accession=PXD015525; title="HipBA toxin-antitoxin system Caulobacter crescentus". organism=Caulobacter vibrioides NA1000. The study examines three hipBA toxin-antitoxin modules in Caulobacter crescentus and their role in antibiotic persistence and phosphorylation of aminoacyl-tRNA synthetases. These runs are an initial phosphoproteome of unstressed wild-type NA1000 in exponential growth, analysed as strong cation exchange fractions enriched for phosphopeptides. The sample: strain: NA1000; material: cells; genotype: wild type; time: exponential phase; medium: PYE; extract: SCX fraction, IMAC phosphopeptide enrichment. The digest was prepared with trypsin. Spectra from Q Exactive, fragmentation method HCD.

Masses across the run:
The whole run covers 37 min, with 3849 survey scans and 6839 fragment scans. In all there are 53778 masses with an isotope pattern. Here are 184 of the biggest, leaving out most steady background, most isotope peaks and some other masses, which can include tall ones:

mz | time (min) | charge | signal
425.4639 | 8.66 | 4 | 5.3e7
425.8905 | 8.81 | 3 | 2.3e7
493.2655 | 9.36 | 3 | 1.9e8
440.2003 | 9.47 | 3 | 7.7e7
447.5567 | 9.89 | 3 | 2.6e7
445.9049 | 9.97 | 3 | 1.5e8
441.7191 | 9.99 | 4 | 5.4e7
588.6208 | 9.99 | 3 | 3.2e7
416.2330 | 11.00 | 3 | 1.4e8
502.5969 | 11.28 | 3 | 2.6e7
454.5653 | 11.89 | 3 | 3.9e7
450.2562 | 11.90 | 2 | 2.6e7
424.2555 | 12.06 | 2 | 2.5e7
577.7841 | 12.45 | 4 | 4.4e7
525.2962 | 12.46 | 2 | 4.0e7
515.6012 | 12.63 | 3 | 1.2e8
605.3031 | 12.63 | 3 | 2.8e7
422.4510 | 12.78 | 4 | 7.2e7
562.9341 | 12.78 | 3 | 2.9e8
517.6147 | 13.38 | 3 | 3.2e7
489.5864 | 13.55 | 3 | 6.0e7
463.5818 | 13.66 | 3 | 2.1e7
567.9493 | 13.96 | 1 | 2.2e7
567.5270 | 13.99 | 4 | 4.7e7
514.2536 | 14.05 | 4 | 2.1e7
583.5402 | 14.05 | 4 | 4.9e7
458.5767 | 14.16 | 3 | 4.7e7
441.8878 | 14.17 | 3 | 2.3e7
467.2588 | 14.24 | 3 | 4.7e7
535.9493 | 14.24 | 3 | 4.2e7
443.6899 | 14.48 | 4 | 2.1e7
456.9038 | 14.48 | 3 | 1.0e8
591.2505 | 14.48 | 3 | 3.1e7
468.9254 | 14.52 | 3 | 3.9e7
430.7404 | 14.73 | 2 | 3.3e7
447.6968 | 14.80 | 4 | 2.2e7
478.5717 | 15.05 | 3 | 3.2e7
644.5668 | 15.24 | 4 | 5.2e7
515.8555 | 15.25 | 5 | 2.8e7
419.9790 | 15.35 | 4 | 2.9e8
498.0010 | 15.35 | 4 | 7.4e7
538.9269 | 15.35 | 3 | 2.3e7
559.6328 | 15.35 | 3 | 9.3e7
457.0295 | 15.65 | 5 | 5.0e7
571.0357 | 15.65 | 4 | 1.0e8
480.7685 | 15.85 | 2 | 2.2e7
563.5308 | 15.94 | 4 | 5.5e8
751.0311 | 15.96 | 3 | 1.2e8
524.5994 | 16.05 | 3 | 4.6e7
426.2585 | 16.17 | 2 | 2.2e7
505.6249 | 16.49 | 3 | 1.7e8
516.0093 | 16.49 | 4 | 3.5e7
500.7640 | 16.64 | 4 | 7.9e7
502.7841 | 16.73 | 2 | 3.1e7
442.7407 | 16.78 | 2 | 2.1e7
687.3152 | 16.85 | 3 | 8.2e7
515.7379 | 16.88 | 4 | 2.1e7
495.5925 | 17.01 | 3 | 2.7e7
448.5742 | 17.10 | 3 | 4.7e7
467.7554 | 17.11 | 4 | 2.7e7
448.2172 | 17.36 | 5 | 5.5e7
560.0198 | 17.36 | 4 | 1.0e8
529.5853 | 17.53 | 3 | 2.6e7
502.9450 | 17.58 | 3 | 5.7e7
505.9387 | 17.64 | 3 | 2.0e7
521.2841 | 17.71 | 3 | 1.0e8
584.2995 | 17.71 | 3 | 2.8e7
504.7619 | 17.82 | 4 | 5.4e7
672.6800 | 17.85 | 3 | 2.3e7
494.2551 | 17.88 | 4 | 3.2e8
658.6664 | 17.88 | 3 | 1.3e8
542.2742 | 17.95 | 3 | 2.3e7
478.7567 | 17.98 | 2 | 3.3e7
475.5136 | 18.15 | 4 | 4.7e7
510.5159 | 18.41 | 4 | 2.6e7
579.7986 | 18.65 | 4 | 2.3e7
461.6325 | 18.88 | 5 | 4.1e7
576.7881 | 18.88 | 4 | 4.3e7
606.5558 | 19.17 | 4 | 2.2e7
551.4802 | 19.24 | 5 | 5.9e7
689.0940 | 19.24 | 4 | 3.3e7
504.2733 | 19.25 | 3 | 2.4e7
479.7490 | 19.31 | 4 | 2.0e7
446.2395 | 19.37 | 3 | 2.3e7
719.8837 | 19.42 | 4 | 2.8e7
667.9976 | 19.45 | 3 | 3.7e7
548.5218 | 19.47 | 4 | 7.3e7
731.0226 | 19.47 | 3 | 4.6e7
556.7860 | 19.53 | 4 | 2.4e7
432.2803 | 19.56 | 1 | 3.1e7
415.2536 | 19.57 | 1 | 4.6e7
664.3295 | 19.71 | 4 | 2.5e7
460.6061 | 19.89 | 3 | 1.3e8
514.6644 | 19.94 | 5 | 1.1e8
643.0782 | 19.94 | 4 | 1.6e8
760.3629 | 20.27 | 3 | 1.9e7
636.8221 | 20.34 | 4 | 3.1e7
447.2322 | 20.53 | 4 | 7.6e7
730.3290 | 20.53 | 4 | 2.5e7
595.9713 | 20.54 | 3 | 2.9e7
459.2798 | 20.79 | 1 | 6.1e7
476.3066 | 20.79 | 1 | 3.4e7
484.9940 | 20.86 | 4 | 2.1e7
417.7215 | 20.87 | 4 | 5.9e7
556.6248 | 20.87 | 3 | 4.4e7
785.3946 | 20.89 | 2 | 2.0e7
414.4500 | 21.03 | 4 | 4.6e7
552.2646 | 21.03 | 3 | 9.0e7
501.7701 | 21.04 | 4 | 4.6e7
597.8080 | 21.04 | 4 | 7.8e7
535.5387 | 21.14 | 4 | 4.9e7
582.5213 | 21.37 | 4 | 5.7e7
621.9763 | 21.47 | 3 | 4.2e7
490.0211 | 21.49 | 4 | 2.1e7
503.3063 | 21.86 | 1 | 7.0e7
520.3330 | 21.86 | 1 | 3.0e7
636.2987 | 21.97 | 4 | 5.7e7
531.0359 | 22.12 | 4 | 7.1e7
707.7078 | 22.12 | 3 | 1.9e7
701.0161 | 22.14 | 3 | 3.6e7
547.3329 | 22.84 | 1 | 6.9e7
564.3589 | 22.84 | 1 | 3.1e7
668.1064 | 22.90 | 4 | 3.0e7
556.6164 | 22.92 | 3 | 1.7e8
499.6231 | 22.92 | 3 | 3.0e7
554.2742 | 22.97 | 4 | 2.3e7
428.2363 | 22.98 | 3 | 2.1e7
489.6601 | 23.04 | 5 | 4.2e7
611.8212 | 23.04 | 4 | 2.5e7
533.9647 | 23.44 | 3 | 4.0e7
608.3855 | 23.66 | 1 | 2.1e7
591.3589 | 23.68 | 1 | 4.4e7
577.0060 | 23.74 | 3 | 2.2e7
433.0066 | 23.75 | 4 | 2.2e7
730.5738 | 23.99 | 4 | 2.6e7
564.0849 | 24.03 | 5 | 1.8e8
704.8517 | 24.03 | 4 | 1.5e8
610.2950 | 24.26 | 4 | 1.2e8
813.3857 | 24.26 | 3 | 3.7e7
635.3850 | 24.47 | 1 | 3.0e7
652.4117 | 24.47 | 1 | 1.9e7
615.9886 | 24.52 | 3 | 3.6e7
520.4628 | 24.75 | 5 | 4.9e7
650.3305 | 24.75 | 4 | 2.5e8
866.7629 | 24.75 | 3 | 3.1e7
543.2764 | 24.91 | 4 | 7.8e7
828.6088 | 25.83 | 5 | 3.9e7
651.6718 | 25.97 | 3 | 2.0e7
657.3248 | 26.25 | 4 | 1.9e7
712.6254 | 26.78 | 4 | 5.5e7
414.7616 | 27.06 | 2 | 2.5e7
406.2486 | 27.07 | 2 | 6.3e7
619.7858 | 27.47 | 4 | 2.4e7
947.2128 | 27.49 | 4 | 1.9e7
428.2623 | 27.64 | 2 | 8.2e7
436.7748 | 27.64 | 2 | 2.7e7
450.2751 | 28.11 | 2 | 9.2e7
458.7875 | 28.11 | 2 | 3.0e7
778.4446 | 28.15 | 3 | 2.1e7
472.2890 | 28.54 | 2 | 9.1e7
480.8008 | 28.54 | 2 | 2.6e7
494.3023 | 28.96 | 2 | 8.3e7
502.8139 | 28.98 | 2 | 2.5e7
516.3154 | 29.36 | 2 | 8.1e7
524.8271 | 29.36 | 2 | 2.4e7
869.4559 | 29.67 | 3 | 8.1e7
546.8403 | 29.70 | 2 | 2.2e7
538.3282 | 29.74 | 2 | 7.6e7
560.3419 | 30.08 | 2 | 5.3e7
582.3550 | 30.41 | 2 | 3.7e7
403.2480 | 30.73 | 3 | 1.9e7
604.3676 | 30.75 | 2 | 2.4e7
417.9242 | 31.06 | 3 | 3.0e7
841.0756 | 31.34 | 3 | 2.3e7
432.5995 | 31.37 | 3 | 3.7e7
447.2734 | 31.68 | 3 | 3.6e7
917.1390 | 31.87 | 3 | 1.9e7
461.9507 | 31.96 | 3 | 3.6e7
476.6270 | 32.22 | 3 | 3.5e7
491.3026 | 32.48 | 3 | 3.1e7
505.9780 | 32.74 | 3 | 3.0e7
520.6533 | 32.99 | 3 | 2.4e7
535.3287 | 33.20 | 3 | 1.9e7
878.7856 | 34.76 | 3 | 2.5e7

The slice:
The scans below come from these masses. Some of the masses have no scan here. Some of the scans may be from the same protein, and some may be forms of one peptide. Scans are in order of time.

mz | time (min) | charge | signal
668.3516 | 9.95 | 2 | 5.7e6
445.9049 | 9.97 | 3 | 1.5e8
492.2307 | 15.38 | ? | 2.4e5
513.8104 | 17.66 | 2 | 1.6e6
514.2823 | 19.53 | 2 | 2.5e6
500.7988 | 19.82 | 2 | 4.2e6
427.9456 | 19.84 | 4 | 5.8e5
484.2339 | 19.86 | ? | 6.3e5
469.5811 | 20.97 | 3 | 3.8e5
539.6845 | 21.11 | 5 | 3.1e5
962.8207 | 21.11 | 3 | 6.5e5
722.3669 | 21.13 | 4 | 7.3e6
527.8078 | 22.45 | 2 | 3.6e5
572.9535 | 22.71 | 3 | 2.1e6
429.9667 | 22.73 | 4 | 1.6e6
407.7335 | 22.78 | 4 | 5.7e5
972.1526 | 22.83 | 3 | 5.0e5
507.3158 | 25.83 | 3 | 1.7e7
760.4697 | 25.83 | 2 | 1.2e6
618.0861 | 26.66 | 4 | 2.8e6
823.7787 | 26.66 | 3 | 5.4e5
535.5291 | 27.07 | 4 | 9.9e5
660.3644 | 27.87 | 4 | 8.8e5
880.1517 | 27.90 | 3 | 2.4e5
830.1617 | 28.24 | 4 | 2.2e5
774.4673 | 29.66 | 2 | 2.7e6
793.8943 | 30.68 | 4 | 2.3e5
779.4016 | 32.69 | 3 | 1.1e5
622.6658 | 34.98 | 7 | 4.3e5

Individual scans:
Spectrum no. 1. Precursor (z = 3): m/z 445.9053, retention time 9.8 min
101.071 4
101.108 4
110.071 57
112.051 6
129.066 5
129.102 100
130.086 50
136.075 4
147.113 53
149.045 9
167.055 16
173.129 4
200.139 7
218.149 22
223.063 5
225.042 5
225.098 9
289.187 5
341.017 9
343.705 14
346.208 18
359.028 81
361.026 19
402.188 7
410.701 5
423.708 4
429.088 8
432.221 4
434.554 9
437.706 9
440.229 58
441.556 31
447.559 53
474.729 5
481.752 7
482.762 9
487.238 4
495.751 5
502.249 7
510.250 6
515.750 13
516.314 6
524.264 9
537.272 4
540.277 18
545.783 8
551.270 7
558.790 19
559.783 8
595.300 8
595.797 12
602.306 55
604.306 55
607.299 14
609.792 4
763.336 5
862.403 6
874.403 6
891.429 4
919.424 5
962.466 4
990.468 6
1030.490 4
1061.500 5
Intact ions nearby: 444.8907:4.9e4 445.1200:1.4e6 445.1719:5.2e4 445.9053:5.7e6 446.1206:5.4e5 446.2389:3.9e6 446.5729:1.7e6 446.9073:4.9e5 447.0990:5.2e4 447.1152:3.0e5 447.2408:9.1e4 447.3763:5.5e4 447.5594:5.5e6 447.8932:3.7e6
Matched peaks: 129.102 [y1-H2O+] | 440.229 [parent-NH3+++] | 604.306 [y11++] | 147.113 [y1+] | 130.086 [y1-NH3+] | 218.149 [y2+] | 346.208 [y4+] | 540.277 [y10++] | 515.750 [b9-NH3++] | 595.797 [y11-NH3++] | 482.762 [y9++] | 524.264 [b9++] | 437.706 [b7-NH3++] | 559.783 [b10++] | 595.300 [b11++] | 402.188 [b6-NH3++] | 200.139 [y2-H2O+] | 551.270 [b10-NH3++] | 516.314 [y6+] | 874.403 [b7-NH3+] | 410.701 [b6++] | 289.187 [y3+] | 495.751 [b8++] | 101.071 [immonium Q] | 487.238 [b8-NH3++] | 101.108 [a1+] | 136.075 [immonium Y] | 1030.490 [b9-NH3+] | 891.429 [b7+]
Leading candidate: KQDRYEAVGAAK - 99%
Protein: Polyribonucleotide nucleotidyltransferase (pnp, B8GWZ0)

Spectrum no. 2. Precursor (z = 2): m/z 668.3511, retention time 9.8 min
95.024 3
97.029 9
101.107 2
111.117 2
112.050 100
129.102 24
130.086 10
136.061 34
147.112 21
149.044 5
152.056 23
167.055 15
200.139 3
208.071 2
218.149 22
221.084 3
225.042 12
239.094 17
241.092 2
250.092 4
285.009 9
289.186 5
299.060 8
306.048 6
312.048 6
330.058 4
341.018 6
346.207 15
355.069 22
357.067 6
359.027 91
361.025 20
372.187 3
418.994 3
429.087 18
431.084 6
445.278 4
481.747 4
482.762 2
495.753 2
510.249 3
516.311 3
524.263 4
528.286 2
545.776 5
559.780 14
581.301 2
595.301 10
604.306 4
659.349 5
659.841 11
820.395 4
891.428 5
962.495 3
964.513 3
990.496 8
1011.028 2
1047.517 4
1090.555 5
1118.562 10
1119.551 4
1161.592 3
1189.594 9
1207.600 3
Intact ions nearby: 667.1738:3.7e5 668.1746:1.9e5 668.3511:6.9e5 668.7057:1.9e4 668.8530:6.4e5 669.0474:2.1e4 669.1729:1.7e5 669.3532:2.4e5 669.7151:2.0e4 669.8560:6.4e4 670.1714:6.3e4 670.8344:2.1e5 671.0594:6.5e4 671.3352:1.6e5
Same neutral mass as scan 1, in a different charge state and at about the same time. The peaks in common include that scan's b11++, y1+, y2+, y3+, y4+, y6+, y9++ and y11++.
Matched peaks: 129.102 [y1-H2O+] | 218.149 [y2+] | 147.112 [y1+] | 346.207 [y4+] | 559.780 [b10++] | 659.841 [parent-NH3++] | 595.301 [b11++] | 130.086 [y1-NH3+] | 1118.562 [b10+] | 1189.594 [b11+] | 990.496 [b8+] | 1090.555 [a10+] | 289.186 [y3+] | 659.349 [parent-H2O++] | 891.428 [b7+] | 445.278 [y5+] | 1047.517 [b9+] | 820.395 [b6+] | 524.263 [b9++] | 604.306 [y11++] | 200.139 [y2-H2O+] | 372.187 [b3+] | 964.513 [y9+] | 1161.592 [a11+] | 516.311 [y6+] | 1207.600 [y11+] | 101.107 [a1+] | 495.753 [b8++] | 528.286 [b4+] | 482.762 [y9++]
Leading candidate: KQDRYEAVGAAK - 90%
Protein: Polyribonucleotide nucleotidyltransferase (pnp, B8GWZ0)

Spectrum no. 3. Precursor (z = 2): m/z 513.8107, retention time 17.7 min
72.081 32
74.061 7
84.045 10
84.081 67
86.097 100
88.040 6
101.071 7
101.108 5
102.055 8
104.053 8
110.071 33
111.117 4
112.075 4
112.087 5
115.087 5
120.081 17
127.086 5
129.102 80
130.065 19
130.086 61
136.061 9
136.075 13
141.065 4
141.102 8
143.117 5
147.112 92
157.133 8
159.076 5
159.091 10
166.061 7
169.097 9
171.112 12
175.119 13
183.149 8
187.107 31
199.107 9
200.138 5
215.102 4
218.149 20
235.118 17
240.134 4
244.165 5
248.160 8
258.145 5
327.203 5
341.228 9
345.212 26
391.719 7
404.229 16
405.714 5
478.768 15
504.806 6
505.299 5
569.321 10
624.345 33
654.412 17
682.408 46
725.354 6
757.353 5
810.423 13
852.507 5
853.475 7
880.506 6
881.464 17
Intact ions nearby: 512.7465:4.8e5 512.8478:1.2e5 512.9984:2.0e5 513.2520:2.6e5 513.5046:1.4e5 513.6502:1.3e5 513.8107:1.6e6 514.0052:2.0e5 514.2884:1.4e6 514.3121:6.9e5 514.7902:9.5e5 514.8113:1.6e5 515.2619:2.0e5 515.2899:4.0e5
Matched peaks: 86.097 [immonium L/I] | 147.112 [y1+] | 129.102 [y1-H2O+] | 84.081 [immonium K-NH3] | 130.086 [y1-NH3+] | 682.408 [b6+] | 345.212 [y3+] | 654.412 [a6+] | 569.321 [b5+] | 341.228 [b3+] | 104.053 [immonium M] | 248.160 [y2+] | 157.133 [a2+] | 74.061 [immonium T] | 504.806 [parent-H2O++] | 880.506 [b8+] | 327.203 [y3-H2O+] | 112.087 [immonium R-NH3] | 101.108 [immonium K] | 505.299 [parent-NH3++] | 852.507 [a8+]
Leading candidate: ALRPMLPTK - 99%
Protein: Polyribonucleotide nucleotidyltransferase (pnp, B8GWZ0)
Looks chimeric with: APARLDWAK/2 at m/z 514.29, with 169.097 [b2+] | 218.149 [y2+] | 240.134 [b3+] | 404.229 [y3+] | 624.345 [b6+] | 810.423 [b7+] | 881.464 [b8+]

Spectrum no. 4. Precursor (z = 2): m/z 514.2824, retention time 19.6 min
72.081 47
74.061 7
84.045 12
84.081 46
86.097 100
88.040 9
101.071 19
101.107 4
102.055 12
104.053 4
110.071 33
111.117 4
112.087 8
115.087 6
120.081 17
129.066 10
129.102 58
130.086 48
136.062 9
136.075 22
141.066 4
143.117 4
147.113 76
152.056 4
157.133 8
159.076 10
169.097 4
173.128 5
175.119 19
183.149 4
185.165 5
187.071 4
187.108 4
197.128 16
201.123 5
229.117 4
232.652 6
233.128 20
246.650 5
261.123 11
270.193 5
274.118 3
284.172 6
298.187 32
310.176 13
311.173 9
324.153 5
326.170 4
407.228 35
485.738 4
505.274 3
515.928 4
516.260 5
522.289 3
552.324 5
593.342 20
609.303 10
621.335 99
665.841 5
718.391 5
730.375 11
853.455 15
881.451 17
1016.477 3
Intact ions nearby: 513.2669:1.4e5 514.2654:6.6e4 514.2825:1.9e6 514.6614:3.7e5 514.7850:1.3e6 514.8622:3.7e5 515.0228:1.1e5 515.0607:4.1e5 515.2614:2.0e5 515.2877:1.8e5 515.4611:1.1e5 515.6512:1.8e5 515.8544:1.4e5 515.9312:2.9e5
Matched peaks: 86.097 [immonium L/I] | 621.335 [b5+] | 147.113 [y1+] | 129.102 [y1-H2O+] | 130.086 [y1-NH3+] | 84.081 [immonium K-NH3] | 407.228 [y3+] | 298.187 [b2+] | 136.075 [immonium Y] | 593.342 [a5+] | 233.128 [int. PY-CO] | 881.451 [b7+] | 853.455 [a7+] | 310.176 [y2+] | 102.055 [immonium E] | 84.045 [immonium E-H2O] | 261.123 [int. PY] | 730.375 [y6+] | 311.173 [b5++] | 112.087 [immonium R-NH3] | 718.391 [b6+] | 270.193 [a2+] | 246.650 [b4++] | 324.153 [int. PPE] | 101.107 [immonium K] | 505.274 [parent-H2O++]
Leading candidate: [Formyl]-IRPPEPYK - 75% or something else - 25%
Protein: Large ribosomal subunit protein uL6 (rplF, B8H4E9), if the peptide is right

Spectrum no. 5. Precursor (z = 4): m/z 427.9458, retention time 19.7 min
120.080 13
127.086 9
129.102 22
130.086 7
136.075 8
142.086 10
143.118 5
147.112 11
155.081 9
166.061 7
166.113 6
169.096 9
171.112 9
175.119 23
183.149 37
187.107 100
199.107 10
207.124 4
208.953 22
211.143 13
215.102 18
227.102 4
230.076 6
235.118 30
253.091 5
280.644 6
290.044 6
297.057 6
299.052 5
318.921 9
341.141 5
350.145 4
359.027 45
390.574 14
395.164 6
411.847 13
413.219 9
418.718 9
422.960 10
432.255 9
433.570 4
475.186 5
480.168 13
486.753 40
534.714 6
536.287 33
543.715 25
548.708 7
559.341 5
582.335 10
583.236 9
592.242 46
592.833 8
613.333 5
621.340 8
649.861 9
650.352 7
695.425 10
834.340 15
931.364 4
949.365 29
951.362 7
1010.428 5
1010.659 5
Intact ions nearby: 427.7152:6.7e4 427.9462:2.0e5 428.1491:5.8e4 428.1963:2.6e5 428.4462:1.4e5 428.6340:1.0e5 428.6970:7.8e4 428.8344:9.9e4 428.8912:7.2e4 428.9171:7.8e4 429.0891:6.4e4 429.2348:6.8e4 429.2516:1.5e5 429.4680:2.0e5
Matched peaks: -
Leading candidate: not identified

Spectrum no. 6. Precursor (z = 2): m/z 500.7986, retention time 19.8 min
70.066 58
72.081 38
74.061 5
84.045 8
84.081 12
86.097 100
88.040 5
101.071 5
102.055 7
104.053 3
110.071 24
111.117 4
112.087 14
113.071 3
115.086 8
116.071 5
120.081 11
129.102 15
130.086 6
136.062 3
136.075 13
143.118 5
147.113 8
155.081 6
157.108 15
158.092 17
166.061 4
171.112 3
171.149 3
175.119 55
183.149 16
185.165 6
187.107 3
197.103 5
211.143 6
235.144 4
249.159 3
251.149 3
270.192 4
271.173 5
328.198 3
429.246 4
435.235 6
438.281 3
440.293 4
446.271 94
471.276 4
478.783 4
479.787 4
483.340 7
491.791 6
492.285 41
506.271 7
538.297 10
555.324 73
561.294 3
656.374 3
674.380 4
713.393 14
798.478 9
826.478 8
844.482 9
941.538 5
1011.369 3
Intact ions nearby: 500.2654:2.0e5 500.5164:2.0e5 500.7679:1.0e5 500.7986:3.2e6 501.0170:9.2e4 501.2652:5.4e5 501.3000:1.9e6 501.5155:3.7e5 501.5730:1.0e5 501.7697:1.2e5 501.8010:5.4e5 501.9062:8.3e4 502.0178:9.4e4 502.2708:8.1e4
Matched peaks: 86.097 [immonium L/I] | 446.271 [y4+] | 555.324 [b5+] | 175.119 [y1+] | 492.285 [parent-NH3++] | 158.092 [y1-NH3+] | 157.108 [y1-H2O+] | 112.087 [immonium R-NH3] | 713.393 [b7+] | 538.297 [b5-NH3+] | 844.482 [y8+] | 798.478 [a8+] | 826.478 [b8+] | 491.791 [parent-H2O++] | 143.118 [int. GI-CO] | 74.061 [immonium T] | 271.173 [y2-NH3+] | 197.103 [b2-NH3+] | 88.040 [immonium D] | 270.192 [y2-H2O+] | 440.293 [b4+] | 674.380 [y6+] | 429.246 [y4-NH3+] | 328.198 [y3-NH3+] | 656.374 [b6+] | 171.112 [int. GI] | 561.294 [y5+]
Leading candidate: RGILDTGLR - 99%
Protein: Polyribonucleotide nucleotidyltransferase (pnp, B8GWZ0)

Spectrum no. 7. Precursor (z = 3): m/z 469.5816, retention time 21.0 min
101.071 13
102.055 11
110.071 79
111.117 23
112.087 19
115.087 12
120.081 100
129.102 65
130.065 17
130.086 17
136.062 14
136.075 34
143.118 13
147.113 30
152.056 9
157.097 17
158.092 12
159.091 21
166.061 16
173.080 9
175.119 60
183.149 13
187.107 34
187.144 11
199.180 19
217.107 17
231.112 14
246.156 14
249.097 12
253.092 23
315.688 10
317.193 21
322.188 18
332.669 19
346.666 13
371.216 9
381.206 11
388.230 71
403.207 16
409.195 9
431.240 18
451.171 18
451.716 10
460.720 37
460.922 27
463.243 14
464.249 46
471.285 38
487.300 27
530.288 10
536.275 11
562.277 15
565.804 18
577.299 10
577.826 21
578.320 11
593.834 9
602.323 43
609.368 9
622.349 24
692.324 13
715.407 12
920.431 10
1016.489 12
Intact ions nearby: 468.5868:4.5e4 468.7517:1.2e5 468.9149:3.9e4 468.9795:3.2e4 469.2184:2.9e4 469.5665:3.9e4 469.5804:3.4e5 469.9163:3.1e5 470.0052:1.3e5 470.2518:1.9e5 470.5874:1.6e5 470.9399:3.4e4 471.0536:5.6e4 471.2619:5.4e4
Matched peaks: 110.071 [immonium H] | 388.230 [y4+] | 175.119 [y1+] | 602.323 [y6+] | 460.720 [b7++] | 487.300 [y5+] | 253.092 [b2+] | 577.826 [y10++] | 159.091 [immonium W] | 317.193 [y3+] | 112.087 [immonium R-NH3] | 431.240 [y11+++] | 403.207 [b6++] | 246.156 [y2+] | 692.324 [b5+] | 346.666 [b5++] | 715.407 [y7+] | 158.092 [y1-NH3+] | 577.299 [int. HRPW] | 920.431 [b7+] | 451.716 [b7-H2O++] | 409.195 [b3+]
Leading candidate: DHRPWLDVAAAR - 99%
Protein: Tetratricopeptide repeat family protein (CCNA_00141, A0A0H3C4K3)

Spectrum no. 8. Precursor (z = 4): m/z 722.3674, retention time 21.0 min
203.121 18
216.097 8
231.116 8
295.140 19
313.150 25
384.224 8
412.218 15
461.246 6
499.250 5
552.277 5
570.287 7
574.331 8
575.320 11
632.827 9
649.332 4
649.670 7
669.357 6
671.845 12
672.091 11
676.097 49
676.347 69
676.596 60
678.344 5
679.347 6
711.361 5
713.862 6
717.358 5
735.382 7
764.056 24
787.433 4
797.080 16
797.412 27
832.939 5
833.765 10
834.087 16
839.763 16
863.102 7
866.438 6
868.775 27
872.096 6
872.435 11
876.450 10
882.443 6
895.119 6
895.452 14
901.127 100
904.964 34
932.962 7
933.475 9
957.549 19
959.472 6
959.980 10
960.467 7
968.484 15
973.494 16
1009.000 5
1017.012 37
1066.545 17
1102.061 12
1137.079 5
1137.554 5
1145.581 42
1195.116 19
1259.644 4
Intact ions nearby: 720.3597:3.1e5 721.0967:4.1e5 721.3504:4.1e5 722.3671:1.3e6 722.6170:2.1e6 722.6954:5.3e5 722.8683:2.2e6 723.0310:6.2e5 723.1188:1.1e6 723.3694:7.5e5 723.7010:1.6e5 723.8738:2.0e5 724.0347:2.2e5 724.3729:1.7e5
Matched peaks: 901.127 [y26+++] | 676.347 [y26++++ isotope] | 676.596 [y26++++ 2nd isotope] | 676.097 [y26++++] | 1145.581 [y22++] | 1017.012 [y19++] | 904.964 [y17++] | 868.775 [y25+++] | 797.412 [y23+++ isotope] | 313.150 [int. QPS] | 764.056 [y22+++] | 1195.116 [y23++] | 295.140 [int. QPS-H2O] | 957.549 [y9+] | 1066.545 [y20++] | 839.763 [y24+++] | 973.494 [y18++] | 797.080 [y23+++] | 412.218 [int. PSQV] | 1102.061 [y21++] | 876.450 [y16++] | 574.331 [y5+] | 216.097 [int. SQ] | 384.224 [int. GINV] | 649.670 [y18+++ isotope] | 570.287 [int. PSQVSA] | 461.246 [y4+] | 499.250 [int. PSQVS] | 678.344 [y19+++] | 832.939 [y15++] | 711.361 [y20+++] | 787.433 [y7+] | 649.332 [y18+++]
Leading candidate: GQPSQVSAVSHGSSTTRFDGINVINTAR - 99%
Protein: Zinc metalloprotease (CCNA_02914, A0A0H3CAA6)

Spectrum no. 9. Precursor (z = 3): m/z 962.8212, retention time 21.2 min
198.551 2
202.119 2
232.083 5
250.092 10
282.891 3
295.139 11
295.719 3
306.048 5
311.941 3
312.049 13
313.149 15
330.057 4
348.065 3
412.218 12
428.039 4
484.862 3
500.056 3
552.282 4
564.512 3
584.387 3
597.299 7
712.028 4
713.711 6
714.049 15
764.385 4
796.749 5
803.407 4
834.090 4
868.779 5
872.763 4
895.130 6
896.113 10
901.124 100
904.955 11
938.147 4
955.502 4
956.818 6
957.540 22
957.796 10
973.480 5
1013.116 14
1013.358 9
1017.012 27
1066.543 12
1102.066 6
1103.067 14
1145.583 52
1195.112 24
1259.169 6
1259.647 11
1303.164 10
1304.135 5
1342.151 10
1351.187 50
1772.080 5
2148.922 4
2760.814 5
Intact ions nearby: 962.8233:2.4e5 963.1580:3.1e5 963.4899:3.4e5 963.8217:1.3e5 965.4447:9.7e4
The same neutral mass as scan 8, at another charge and at about the same time. Shared peaks include scan 8's y17++, y19++, y20++, y21++, y22++, y23++, y25+++ and y26+++.
Matched peaks: 901.124 [y26+++] | 1145.583 [y22++] | 1351.187 [y26++] | 1017.012 [y19++] | 1195.112 [y23++] | 957.540 [y9+] | 313.149 [int. QPS] | 1066.543 [y20++] | 412.218 [int. PSQV] | 295.139 [int. QPS-H2O] | 904.955 [y17++] | 597.299 [b6+] | 1102.066 [y21++] | 956.818 [parent-H2O+++] | 868.779 [y25+++]
Leading candidate: GQPSQVSAVSHGSSTTRFDGINVINTAR - 90%
Protein: Zinc metalloprotease (CCNA_02914, A0A0H3CAA6)

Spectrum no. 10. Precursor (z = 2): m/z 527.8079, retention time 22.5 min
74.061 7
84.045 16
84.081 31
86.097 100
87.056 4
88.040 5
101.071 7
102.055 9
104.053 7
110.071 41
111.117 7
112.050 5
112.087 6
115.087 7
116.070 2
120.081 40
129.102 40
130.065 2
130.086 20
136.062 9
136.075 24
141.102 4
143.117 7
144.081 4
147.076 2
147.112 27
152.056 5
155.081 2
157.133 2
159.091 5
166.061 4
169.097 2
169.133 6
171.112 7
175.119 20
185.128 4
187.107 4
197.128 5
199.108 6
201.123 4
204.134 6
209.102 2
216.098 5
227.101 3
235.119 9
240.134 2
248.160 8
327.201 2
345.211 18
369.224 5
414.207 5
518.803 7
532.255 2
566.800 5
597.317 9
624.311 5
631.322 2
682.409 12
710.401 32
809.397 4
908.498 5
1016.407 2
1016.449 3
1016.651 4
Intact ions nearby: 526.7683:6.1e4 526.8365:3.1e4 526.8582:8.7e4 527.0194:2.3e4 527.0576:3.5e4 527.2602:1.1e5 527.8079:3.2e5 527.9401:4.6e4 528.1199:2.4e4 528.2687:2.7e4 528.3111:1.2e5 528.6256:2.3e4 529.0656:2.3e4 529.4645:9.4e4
Matched peaks: 86.097 [immonium L/I] | 129.102 [y1-H2O+] | 710.401 [b6+] | 84.081 [immonium K-NH3] | 147.112 [y1+] | 130.086 [y1-NH3+] | 345.211 [y3+] | 682.409 [a6+] | 597.317 [b5+] | 248.160 [y2+] | 104.053 [immonium M] | 518.803 [parent-H2O++] | 74.061 [immonium T] | 112.087 [immonium R-NH3] | 908.498 [b8+] | 369.224 [b3+] | 185.128 [a2+] | 327.201 [y3-H2O+]
Leading candidate: [Formyl]-ALRPMLPTK - 50% or something else - 50%
Protein: Polyribonucleotide nucleotidyltransferase (pnp, B8GWZ0), if the peptide is right

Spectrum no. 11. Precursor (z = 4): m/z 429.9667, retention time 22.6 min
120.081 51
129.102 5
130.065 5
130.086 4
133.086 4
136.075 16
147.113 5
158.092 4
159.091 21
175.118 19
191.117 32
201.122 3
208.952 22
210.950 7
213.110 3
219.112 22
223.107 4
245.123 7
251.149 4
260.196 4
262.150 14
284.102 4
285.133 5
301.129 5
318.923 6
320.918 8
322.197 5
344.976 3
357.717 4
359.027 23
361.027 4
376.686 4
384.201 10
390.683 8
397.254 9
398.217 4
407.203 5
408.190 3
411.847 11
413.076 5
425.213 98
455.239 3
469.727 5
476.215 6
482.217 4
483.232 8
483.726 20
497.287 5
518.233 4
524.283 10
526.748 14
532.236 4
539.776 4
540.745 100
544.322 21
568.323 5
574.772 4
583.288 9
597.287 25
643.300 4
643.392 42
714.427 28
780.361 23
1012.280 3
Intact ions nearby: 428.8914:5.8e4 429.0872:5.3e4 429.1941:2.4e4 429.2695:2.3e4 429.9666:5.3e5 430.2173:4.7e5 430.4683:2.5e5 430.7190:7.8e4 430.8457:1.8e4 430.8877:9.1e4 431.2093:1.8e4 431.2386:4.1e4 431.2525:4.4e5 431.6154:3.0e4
Matched peaks: 540.745 [b8++] | 425.213 [y3+] | 597.287 [b9++] | 780.361 [b6+] | 159.091 [immonium W] | 483.726 [b7++] | 175.118 [y1+] | 136.075 [immonium Y] | 262.150 [y2+] | 524.283 [y4+] | 390.683 [b6++] | 245.123 [y2-NH3+] | 407.203 [y3-H2O+] | 301.129 [int. WN] | 158.092 [y1-NH3+] | 532.236 [b8-NH3++] | 643.300 [b5+] | 201.122 [a2+] | 408.190 [y3-NH3+] | 213.110 [y3++]
Leading candidate: DLREEHWNLVYSR - 99%
Protein: Acylamino-acid-releasing enzyme (CCNA_03839, A0A0H3CEH6)

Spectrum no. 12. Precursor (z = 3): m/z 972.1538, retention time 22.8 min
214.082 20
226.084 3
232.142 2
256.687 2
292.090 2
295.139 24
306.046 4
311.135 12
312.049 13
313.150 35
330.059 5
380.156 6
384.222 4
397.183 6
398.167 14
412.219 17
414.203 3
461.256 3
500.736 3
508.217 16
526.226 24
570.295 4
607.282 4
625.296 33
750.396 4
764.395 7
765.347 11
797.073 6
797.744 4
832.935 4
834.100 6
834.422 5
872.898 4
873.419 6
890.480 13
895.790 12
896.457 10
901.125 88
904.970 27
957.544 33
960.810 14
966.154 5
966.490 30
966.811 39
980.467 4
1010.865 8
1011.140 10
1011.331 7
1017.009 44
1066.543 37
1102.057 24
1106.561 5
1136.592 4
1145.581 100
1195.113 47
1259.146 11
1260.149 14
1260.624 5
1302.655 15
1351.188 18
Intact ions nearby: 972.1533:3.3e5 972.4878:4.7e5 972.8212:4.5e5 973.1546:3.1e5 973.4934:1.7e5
Matched peaks: 1145.581 [y22++] | 901.125 [y26+++] | 1195.113 [y23++] | 1017.009 [y19++] | 1066.543 [y20++] | 313.150 [int. QPS] | 625.296 [b6+] | 957.544 [y9+] | 904.970 [y17++] | 526.226 [b5+] | 295.139 [int. QPS-H2O] | 1102.057 [y21++] | 214.082 [b2+] | 1351.188 [y26++] | 412.219 [int. PSQV] | 508.217 [b5-H2O+] | 1302.655 [y25++] | 398.167 [b4+] | 311.135 [b3+] | 765.347 [b8-H2O+] | 1259.146 [y24++] | 896.457 [y17-NH3++] | 380.156 [b4-H2O+] | 966.154 [parent-H2O+++] | 832.935 [y15++] | 384.222 [int. GINV] | 607.282 [b6-H2O+]
Leading candidate: [Formyl]-GQPSQVSAVSHGSSTTRFDGINVINTAR - 40% or something else - 60%
Protein: Zinc metalloprotease (CCNA_02914, A0A0H3CAA6), if the peptide is right

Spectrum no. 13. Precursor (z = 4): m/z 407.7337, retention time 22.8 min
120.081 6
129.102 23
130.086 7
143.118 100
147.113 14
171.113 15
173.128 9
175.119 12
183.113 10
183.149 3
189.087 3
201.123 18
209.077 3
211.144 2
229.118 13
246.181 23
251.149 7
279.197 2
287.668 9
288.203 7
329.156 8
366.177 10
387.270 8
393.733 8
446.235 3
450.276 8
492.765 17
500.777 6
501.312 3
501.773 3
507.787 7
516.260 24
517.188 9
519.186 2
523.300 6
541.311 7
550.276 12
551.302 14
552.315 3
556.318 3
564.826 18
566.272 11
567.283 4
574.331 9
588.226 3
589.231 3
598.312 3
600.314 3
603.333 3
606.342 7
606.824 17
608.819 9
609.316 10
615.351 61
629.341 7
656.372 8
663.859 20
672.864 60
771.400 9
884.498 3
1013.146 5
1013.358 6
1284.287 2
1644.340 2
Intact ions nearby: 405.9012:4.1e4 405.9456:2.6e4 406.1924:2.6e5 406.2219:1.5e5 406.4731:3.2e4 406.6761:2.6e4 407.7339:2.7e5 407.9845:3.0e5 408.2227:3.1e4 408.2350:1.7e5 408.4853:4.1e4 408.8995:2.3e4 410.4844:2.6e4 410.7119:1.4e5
Matched peaks: 143.118 [a2+] | 615.351 [y11++] | 672.864 [y12++] | 129.102 [y1-H2O+] | 246.181 [y2+] | 663.859 [y12-H2O++] | 201.123 [int. LD-CO] | 564.826 [y10++] | 171.113 [b2+] | 147.113 [y1+] | 229.118 [int. LD] | 574.331 [y5+] | 287.668 [y5++] | 329.156 [int. DGR] | 130.086 [y1-NH3+] | 606.342 [y11-H2O++]
Leading candidate: GILDTGLRIDGRDVK - 99%
Protein: Polyribonucleotide nucleotidyltransferase (pnp, B8GWZ0)

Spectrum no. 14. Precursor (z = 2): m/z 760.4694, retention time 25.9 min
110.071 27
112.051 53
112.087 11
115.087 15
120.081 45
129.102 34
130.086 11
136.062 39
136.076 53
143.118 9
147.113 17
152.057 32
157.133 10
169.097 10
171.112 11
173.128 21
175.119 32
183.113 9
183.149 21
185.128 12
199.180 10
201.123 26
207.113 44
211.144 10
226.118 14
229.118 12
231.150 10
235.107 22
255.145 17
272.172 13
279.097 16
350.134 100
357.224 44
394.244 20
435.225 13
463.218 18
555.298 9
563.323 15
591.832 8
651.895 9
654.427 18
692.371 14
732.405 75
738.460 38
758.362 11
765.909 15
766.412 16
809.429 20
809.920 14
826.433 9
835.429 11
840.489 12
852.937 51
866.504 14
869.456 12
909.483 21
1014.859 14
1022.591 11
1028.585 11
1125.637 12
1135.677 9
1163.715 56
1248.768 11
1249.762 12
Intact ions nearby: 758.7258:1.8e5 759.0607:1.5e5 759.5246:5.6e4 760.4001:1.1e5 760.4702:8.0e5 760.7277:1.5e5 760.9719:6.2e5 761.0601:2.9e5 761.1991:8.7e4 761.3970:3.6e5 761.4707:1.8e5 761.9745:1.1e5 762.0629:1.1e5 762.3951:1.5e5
Matched peaks: 1163.715 [y11+] | 357.224 [b3+] | 175.119 [y1+] | 201.123 [b2+] | 173.128 [a2+] | 654.427 [y6+] | 255.145 [y2-NH3+] | 866.504 [b8+] | 272.172 [y2+] | 840.489 [y8+] | 1249.762 [b12+ isotope] | 112.087 [immonium R-NH3] | 1248.768 [b12+] | 1022.591 [b10+] | 1135.677 [b11+] | 651.895 [y12-NH3++] | 183.113 [b2-H2O+]
Leading candidate: TVRPILGEVGILPR - 99%
Protein: Polyribonucleotide nucleotidyltransferase (pnp, B8GWZ0)
Looks chimeric with: AYDLISSFGGSGPPAKPPTVYR/3 at m/z 760.73, with 235.107 [b2+] | 350.134 [b3+] | 463.218 [b4+] | 732.405 [y6+] | 1028.585 [y9+] | 1125.637 [y10+]

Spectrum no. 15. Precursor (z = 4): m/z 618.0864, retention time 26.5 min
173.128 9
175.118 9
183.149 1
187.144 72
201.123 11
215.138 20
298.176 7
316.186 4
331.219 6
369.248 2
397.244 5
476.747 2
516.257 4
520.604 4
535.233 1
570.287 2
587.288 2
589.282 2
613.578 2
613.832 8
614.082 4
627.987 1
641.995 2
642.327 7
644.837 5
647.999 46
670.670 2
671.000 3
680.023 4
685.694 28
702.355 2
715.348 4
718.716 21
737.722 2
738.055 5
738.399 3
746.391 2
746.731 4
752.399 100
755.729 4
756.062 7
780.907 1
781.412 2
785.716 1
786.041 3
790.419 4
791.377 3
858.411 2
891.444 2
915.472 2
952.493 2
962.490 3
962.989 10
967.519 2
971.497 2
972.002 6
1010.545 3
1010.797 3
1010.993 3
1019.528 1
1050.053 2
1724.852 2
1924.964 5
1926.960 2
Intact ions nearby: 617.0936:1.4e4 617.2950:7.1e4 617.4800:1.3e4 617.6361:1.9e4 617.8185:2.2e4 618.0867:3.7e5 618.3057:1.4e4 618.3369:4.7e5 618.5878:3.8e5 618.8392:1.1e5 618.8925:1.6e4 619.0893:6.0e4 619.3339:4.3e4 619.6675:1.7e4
Matched peaks: 752.399 [y20+++] | 187.144 [a2+] | 647.999 [y17+++] | 685.694 [y18+++] | 718.716 [y19+++] | 215.138 [b2+] | 201.123 [int. TV] | 962.989 [y17-NH3++] | 175.118 [y1+] | 173.128 [int. TV-CO] | 613.832 [parent-NH3++++] | 298.176 [b3-H2O+] | 331.219 [y2+] | 397.244 [b4-H2O+] | 1924.964 [y17-NH3+] | 644.837 [y11++] | 316.186 [b3+] | 614.082 [parent-NH3++++ isotope] | 520.604 [y13+++] | 962.490 [y17-H2O++] | 971.497 [y17++] | 587.288 [y5-NH3+] | 891.444 [y7+] | 702.355 [y12++] | 613.578 [parent-H2O++++] | 1019.528 [y18-NH3++]
Leading candidate: TLTVLPLGDRDIANVTWASDRR - 90%
Protein: Acylamino-acid-releasing enzyme (CCNA_03839, A0A0H3CEH6)

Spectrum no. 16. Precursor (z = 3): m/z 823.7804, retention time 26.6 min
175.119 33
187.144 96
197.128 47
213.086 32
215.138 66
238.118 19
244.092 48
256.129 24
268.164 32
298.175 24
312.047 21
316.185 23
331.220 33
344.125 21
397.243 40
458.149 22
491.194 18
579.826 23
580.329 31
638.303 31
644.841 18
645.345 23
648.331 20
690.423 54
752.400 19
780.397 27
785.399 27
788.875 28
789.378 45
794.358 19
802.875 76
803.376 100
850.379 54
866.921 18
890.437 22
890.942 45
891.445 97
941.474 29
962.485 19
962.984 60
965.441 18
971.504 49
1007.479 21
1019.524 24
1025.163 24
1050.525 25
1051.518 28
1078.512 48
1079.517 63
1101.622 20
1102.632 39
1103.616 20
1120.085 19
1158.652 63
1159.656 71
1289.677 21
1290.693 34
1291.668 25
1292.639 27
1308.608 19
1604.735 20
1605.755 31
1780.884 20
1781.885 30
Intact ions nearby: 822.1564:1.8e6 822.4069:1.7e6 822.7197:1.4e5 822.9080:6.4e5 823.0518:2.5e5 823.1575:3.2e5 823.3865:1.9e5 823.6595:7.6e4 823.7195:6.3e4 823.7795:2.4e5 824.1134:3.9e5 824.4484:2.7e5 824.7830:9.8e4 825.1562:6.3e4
The same neutral mass as scan 15, at another charge and at about the same time. The peaks in common include scan 15's b2+, b3+, y1+, y2+, y7+, y11++, y17++ and y20+++.
Matched peaks: 891.445 [y7+] | 187.144 [a2+] | 215.138 [b2+] | 962.984 [y17-NH3++] | 971.504 [y17++] | 197.128 [b2-H2O+] | 397.243 [b4-H2O+] | 331.220 [y2+] | 175.119 [y1+] | 268.164 [int. PLG] | 780.397 [y13++] | 298.175 [b3-H2O+] | 1019.524 [y18-NH3++] | 316.185 [b3+] | 645.345 [y11++ isotope] | 962.485 [y17-H2O++] | 752.400 [y20+++] | 644.841 [y11++]
Leading candidate: TLTVLPLGDRDIANVTWASDRR - 90%
Protein: Acylamino-acid-releasing enzyme (CCNA_03839, A0A0H3CEH6)

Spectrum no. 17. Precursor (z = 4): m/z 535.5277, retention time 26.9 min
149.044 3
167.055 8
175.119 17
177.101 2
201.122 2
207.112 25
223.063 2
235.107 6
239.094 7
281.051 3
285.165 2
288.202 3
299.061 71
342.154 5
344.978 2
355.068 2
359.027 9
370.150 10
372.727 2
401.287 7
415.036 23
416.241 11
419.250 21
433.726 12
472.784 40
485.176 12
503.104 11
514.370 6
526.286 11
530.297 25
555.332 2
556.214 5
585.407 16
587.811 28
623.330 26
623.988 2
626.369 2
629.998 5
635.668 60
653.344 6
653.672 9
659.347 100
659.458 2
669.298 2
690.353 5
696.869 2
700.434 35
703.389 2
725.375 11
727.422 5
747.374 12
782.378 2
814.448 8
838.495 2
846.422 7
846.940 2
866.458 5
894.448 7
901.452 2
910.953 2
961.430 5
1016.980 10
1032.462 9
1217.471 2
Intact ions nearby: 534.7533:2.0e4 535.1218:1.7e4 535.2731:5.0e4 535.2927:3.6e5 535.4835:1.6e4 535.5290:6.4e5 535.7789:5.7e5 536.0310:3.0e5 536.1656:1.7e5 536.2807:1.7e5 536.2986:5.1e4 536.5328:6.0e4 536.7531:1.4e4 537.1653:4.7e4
Matched peaks: 659.347 [y18+++] | 635.668 [y17+++] | 472.784 [y8++] | 587.811 [y10++] | 623.330 [y11++] | 207.112 [a2+] | 530.297 [y9++] | 175.119 [y1+] | 747.374 [b7+] | 416.241 [y7++] | 725.375 [y13++] | 814.448 [y7-NH3+] | 894.448 [b8+] | 235.107 [b2+] | 727.422 [y6-NH3+] | 690.353 [b6+] | 626.369 [y5-NH3+] | 285.165 [int. QR] | 696.869 [y12++] | 555.332 [y4-NH3+] | 201.122 [int. LS] | 372.727 [y6++]
Leading candidate: YAGRLEGFADDLSTAIQRR - 99%
Protein: TolQ protein (tolQ, A0A0H3CBC4)

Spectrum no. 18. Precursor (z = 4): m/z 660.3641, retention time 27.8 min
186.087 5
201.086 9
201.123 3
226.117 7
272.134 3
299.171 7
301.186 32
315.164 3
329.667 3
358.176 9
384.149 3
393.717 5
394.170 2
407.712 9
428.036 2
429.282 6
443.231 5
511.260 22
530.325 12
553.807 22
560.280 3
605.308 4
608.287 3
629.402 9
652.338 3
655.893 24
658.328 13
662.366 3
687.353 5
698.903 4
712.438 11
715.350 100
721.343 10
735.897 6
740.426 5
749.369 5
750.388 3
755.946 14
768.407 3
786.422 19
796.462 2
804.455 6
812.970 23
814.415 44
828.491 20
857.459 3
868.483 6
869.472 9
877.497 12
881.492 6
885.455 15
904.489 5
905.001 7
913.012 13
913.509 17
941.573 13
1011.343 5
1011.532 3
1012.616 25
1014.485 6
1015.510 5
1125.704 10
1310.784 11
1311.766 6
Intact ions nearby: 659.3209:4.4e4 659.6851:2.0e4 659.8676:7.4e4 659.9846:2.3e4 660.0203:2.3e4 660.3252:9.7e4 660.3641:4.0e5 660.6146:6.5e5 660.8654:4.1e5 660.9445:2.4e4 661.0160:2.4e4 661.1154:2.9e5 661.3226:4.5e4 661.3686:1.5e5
Matched peaks: 715.350 [b7+] | 814.415 [b8+] | 301.186 [y3+] | 1012.616 [y10+] | 655.893 [y13++] | 812.970 [y16++] | 511.260 [b5+] | 828.491 [y8+] | 786.422 [a8+] | 913.509 [y18++ isotope] | 885.455 [b9+] | 755.946 [y15++] | 941.573 [y9+] | 913.012 [y18++] | 658.328 [b6+] | 877.497 [y17++] | 530.325 [y5+] | 712.438 [y14++] | 1310.784 [y13+] | 1125.704 [y11+] | 407.712 [b8++] | 201.086 [int. AE] | 358.176 [b7++] | 629.402 [y6+] | 299.171 [int. LGQ] | 1014.485 [b10+] | 804.455 [y16-NH3++] | 429.282 [y4+] | 868.483 [y17-H2O++] | 740.426 [y7-NH3+] | 904.489 [y18-NH3++] | 443.231 [b9++] | 687.353 [a7+] | 186.087 [int. GQ] | 272.134 [b2+] | 201.123 [int. SL] | 315.164 [int. NSL] | 329.667 [b6++] | 608.287 [b12++] | 857.459 [a9+]
Leading candidate: DRPAAFGVAENSLGQIALAQVTKPGK - 99%
Protein: MutT/nudix family hydrolase (CCNA_01184, A0A0H3C7B5)

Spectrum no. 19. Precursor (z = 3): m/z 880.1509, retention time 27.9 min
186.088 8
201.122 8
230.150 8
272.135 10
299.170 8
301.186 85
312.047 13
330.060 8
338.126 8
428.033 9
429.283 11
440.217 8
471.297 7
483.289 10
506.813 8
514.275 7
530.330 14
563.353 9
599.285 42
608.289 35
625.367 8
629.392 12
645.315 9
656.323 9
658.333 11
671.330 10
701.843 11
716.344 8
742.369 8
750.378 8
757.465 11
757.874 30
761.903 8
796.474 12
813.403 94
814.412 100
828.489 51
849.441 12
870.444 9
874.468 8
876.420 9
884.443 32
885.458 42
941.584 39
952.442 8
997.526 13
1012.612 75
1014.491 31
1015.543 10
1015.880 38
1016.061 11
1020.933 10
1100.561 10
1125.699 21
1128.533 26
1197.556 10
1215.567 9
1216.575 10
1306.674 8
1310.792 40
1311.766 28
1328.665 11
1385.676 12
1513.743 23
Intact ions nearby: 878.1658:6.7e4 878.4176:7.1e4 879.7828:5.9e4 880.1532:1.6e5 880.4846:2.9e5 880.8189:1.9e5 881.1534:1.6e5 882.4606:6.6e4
Same neutral mass as scan 18, at another charge and at about the same time. The peaks in common include that scan's y4+, y5+, y6+, y8+, y9+, y10+, y11+ and y13+.
Matched peaks: 814.412 [b8+] | 301.186 [y3+] | 1012.612 [y10+] | 828.489 [y8+] | 599.285 [b12-H2O++] | 885.458 [b9+] | 1310.792 [y13+] | 941.584 [y9+] | 608.289 [b12++] | 1014.491 [b10+] | 1128.533 [b11+] | 1513.743 [b15+] | 1125.699 [y11+] | 530.330 [y5+] | 1385.676 [b14+] | 849.441 [b17++] | 629.392 [y6+] | 1328.665 [b13+] | 757.465 [y7+] | 658.333 [b6+] | 429.283 [y4+] | 1216.575 [b12+ isotope] | 1197.556 [b12-H2O+] | 272.135 [b2+] | 1215.567 [b12+] | 563.353 [y11++] | 656.323 [b13-NH3++] | 230.150 [int. TK] | 874.468 [parent-NH3+++] | 440.217 [b4+] | 299.170 [int. LGQ] | 201.122 [int. SL] | 186.088 [int. GQ] | 506.813 [y10++] | 471.297 [y9++]
Leading candidate: DRPAAFGVAENSLGQIALAQVTKPGK - 99%
Protein: MutT/nudix family hydrolase (CCNA_01184, A0A0H3C7B5)

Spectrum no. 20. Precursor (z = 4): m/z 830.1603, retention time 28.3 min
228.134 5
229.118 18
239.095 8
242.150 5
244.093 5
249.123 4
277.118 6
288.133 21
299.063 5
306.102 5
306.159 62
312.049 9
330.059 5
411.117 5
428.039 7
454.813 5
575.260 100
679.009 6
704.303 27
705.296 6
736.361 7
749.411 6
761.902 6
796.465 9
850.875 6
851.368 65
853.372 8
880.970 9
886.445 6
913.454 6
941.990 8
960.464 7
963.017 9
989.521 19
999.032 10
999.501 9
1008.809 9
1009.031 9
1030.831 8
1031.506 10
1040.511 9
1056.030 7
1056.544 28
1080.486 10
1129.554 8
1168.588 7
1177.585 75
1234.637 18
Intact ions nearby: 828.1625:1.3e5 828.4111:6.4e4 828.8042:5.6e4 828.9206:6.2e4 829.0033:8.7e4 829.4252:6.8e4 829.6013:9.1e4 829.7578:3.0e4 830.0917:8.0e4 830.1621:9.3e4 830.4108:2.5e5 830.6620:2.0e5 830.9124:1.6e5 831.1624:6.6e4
Matched peaks: 575.260 [y5+] | 1177.585 [b22++] | 851.368 [y7+] | 306.159 [y2+] | 704.303 [y6+] | 288.133 [y5++] | 989.521 [b19-H2O++] | 229.118 [b2+] | 963.017 [b18++] | 1168.588 [b22-H2O++] | 277.118 [int. FE] | 242.150 [int. LQ] | 244.093 [int. DQ] | 249.123 [int. FE-CO]
Leading candidate: EVLQLAAGERDPARFATVADQDLFEPGDMR - 90%
Protein: tRNA 5-methylaminomethyl-2-thiouridine biosynthesis bifunctional protein MnmC (mnmC, Q9AA58)

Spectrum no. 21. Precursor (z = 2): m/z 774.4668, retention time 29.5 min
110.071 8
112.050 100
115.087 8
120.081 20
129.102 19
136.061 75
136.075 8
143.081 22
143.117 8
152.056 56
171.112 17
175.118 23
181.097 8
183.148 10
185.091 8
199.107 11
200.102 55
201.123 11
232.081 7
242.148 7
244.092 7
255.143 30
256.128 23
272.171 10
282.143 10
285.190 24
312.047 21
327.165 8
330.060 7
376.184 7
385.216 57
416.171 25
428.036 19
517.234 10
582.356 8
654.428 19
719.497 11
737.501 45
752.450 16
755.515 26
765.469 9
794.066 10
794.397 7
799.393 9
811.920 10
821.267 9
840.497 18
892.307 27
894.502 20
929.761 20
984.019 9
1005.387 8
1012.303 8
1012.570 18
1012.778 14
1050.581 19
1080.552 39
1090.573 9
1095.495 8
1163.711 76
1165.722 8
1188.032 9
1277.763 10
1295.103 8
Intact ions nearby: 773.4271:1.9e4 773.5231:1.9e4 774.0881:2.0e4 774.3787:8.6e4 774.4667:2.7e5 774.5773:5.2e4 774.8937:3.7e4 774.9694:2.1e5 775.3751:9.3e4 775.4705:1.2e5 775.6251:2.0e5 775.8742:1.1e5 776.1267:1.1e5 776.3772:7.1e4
Relative to scan 14, the neutral mass is about 27.99 Da heavier. Shared peaks include that scan's y1+, y2+, y6+, y8+ and y11+. Shifted by that mass: scan 14's b3+ to 385.216, b8+ to 894.502, b10+ to 1050.581.
Matched peaks: 1163.711 [y11+] | 385.216 [b3+] | 255.143 [y2-NH3+] | 175.118 [y1+] | 894.502 [b8+] | 654.428 [y6+] | 1050.581 [b10+] | 840.497 [y8+] | 201.123 [a2+] | 272.171 [y2+] | 765.469 [b7+] | 582.356 [y11++]
Leading candidate: [Formyl]-TVRPILGEVGILPR - 65% or something else - 35%
Protein: Polyribonucleotide nucleotidyltransferase (pnp, B8GWZ0), if the peptide is right

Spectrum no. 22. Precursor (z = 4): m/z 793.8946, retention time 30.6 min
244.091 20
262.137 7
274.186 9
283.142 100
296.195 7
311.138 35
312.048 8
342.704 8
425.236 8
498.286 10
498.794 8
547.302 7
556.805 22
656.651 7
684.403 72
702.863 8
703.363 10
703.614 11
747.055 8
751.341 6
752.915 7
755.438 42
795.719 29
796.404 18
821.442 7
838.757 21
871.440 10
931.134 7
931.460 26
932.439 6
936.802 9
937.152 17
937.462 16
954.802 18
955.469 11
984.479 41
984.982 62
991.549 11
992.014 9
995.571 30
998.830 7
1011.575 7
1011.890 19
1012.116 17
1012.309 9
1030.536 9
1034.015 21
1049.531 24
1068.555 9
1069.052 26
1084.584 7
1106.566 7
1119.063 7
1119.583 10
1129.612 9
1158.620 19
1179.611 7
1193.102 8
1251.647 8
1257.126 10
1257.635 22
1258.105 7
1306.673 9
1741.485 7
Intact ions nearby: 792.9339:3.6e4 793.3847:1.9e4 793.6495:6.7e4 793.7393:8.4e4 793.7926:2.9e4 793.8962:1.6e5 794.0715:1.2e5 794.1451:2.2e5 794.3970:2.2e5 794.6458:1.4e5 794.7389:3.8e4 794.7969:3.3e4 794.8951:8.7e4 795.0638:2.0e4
Matched peaks: 283.142 [a2+] | 311.138 [b2+] | 1049.531 [y18++] | 954.802 [y26+++] | 991.549 [y9+] | 992.014 [y17++] | 1251.647 [y22++] | 931.134 [y25+++] | 1179.611 [y20++] | 547.302 [y5+] | 262.137 [y2+]
Leading candidate: YFASSDGSFIDQDVHRVWAPFTVTAIDK - 85% or something else - 15%
Protein: Zinc metalloprotease (CCNA_02914, A0A0H3CAA6)

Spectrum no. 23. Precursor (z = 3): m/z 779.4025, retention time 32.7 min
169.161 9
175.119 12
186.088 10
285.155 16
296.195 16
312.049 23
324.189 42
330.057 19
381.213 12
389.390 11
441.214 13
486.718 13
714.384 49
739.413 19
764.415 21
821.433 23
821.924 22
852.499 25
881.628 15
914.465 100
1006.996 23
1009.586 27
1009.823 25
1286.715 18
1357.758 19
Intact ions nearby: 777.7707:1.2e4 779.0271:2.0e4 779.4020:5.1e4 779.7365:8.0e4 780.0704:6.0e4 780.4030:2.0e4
Matched peaks: 914.465 [y16++] | 714.384 [y12++] | 324.189 [b3+] | 852.499 [y7+] | 1006.996 [y18++] | 821.433 [y14++] | 739.413 [y6+] | 296.195 [a3+] | 285.155 [int. VGQ] | 381.213 [b4+] | 175.119 [y1+] | 186.088 [int. GQ]
Leading candidate: [Gln->pyro-Glu]-QLVGQGEDVAFEDILADIHKR - 90%
Protein: Cytidylate kinase (cmk, B8H6A7)

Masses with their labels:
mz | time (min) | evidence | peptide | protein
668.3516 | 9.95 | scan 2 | KQDRYEAVGAAK | pnp
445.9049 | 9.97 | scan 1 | KQDRYEAVGAAK | pnp
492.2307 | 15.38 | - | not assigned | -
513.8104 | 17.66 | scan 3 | ALRPMLPTK | pnp
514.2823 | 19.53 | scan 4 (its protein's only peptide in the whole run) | [Formyl]-IRPPEPYK (uncertain) | rplF, if the peptide is right (rests on one peptide)
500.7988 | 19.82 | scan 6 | RGILDTGLR | pnp
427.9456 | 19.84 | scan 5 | not assigned | -
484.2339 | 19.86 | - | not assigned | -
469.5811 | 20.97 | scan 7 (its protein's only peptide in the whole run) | DHRPWLDVAAAR | Tetratricopeptide repeat family protein (A0A0H3C4K3) (rests on one peptide)
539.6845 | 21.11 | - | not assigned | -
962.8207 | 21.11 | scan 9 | GQPSQVSAVSHGSSTTRFDGINVINTAR | Zinc metalloprotease (A0A0H3CAA6)
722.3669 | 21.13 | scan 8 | GQPSQVSAVSHGSSTTRFDGINVINTAR | Zinc metalloprotease (A0A0H3CAA6)
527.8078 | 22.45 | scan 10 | [Formyl]-ALRPMLPTK (only a guess) | pnp, if the peptide is right
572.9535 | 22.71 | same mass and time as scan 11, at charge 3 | DLREEHWNLVYSR | Acylamino-acid-releasing enzyme (A0A0H3CEH6)
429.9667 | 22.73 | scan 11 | DLREEHWNLVYSR | Acylamino-acid-releasing enzyme (A0A0H3CEH6)
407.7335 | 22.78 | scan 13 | GILDTGLRIDGRDVK | pnp
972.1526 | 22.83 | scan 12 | [Formyl]-GQPSQVSAVSHGSSTTRFDGINVINTAR (only a guess) | Zinc metalloprotease (A0A0H3CAA6), if the peptide is right
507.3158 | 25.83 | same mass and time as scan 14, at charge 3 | TVRPILGEVGILPR | pnp
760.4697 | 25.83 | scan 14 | TVRPILGEVGILPR | pnp
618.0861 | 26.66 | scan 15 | TLTVLPLGDRDIANVTWASDRR | Acylamino-acid-releasing enzyme (A0A0H3CEH6)
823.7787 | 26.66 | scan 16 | TLTVLPLGDRDIANVTWASDRR | Acylamino-acid-releasing enzyme (A0A0H3CEH6)
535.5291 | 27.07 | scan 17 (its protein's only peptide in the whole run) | YAGRLEGFADDLSTAIQRR | tolQ (rests on one peptide)
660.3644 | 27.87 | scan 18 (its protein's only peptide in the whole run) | DRPAAFGVAENSLGQIALAQVTKPGK | MutT/nudix family hydrolase (A0A0H3C7B5) (rests on one peptide)
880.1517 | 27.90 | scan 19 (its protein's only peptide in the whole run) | DRPAAFGVAENSLGQIALAQVTKPGK | MutT/nudix family hydrolase (A0A0H3C7B5) (rests on one peptide)
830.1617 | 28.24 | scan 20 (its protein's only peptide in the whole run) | EVLQLAAGERDPARFATVADQDLFEPGDMR | mnmC (rests on one peptide)
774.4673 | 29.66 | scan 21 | [Formyl]-TVRPILGEVGILPR (uncertain) | pnp, if the peptide is right
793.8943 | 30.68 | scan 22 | YFASSDGSFIDQDVHRVWAPFTVTAIDK | Zinc metalloprotease (A0A0H3CAA6)
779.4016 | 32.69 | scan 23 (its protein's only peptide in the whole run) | [Gln->pyro-Glu]-QLVGQGEDVAFEDILADIHKR | cmk (rests on one peptide)
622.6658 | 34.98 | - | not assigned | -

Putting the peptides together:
- Scans 1, 2, 3, 6, 13 and 14: 5 peptides of Polyribonucleotide nucleotidyltransferase (pnp, B8GWZ0). These scans cover residues 262-273, 309-338 and 412-420 of its 712 residues. Scans 10 and 21 may belong here too.
- Scans 8, 9 and 22: 2 peptides of Zinc metalloprotease (CCNA_02914, A0A0H3CAA6). These scans cover residues 194-221 and 513-540 of its 543 residues. Scan 12 may belong here too.
- Scans 11, 15 and 16: 2 peptides of Acylamino-acid-releasing enzyme (CCNA_03839, A0A0H3CEH6). These scans cover residues 81-102 and 645-657 of its 667 residues.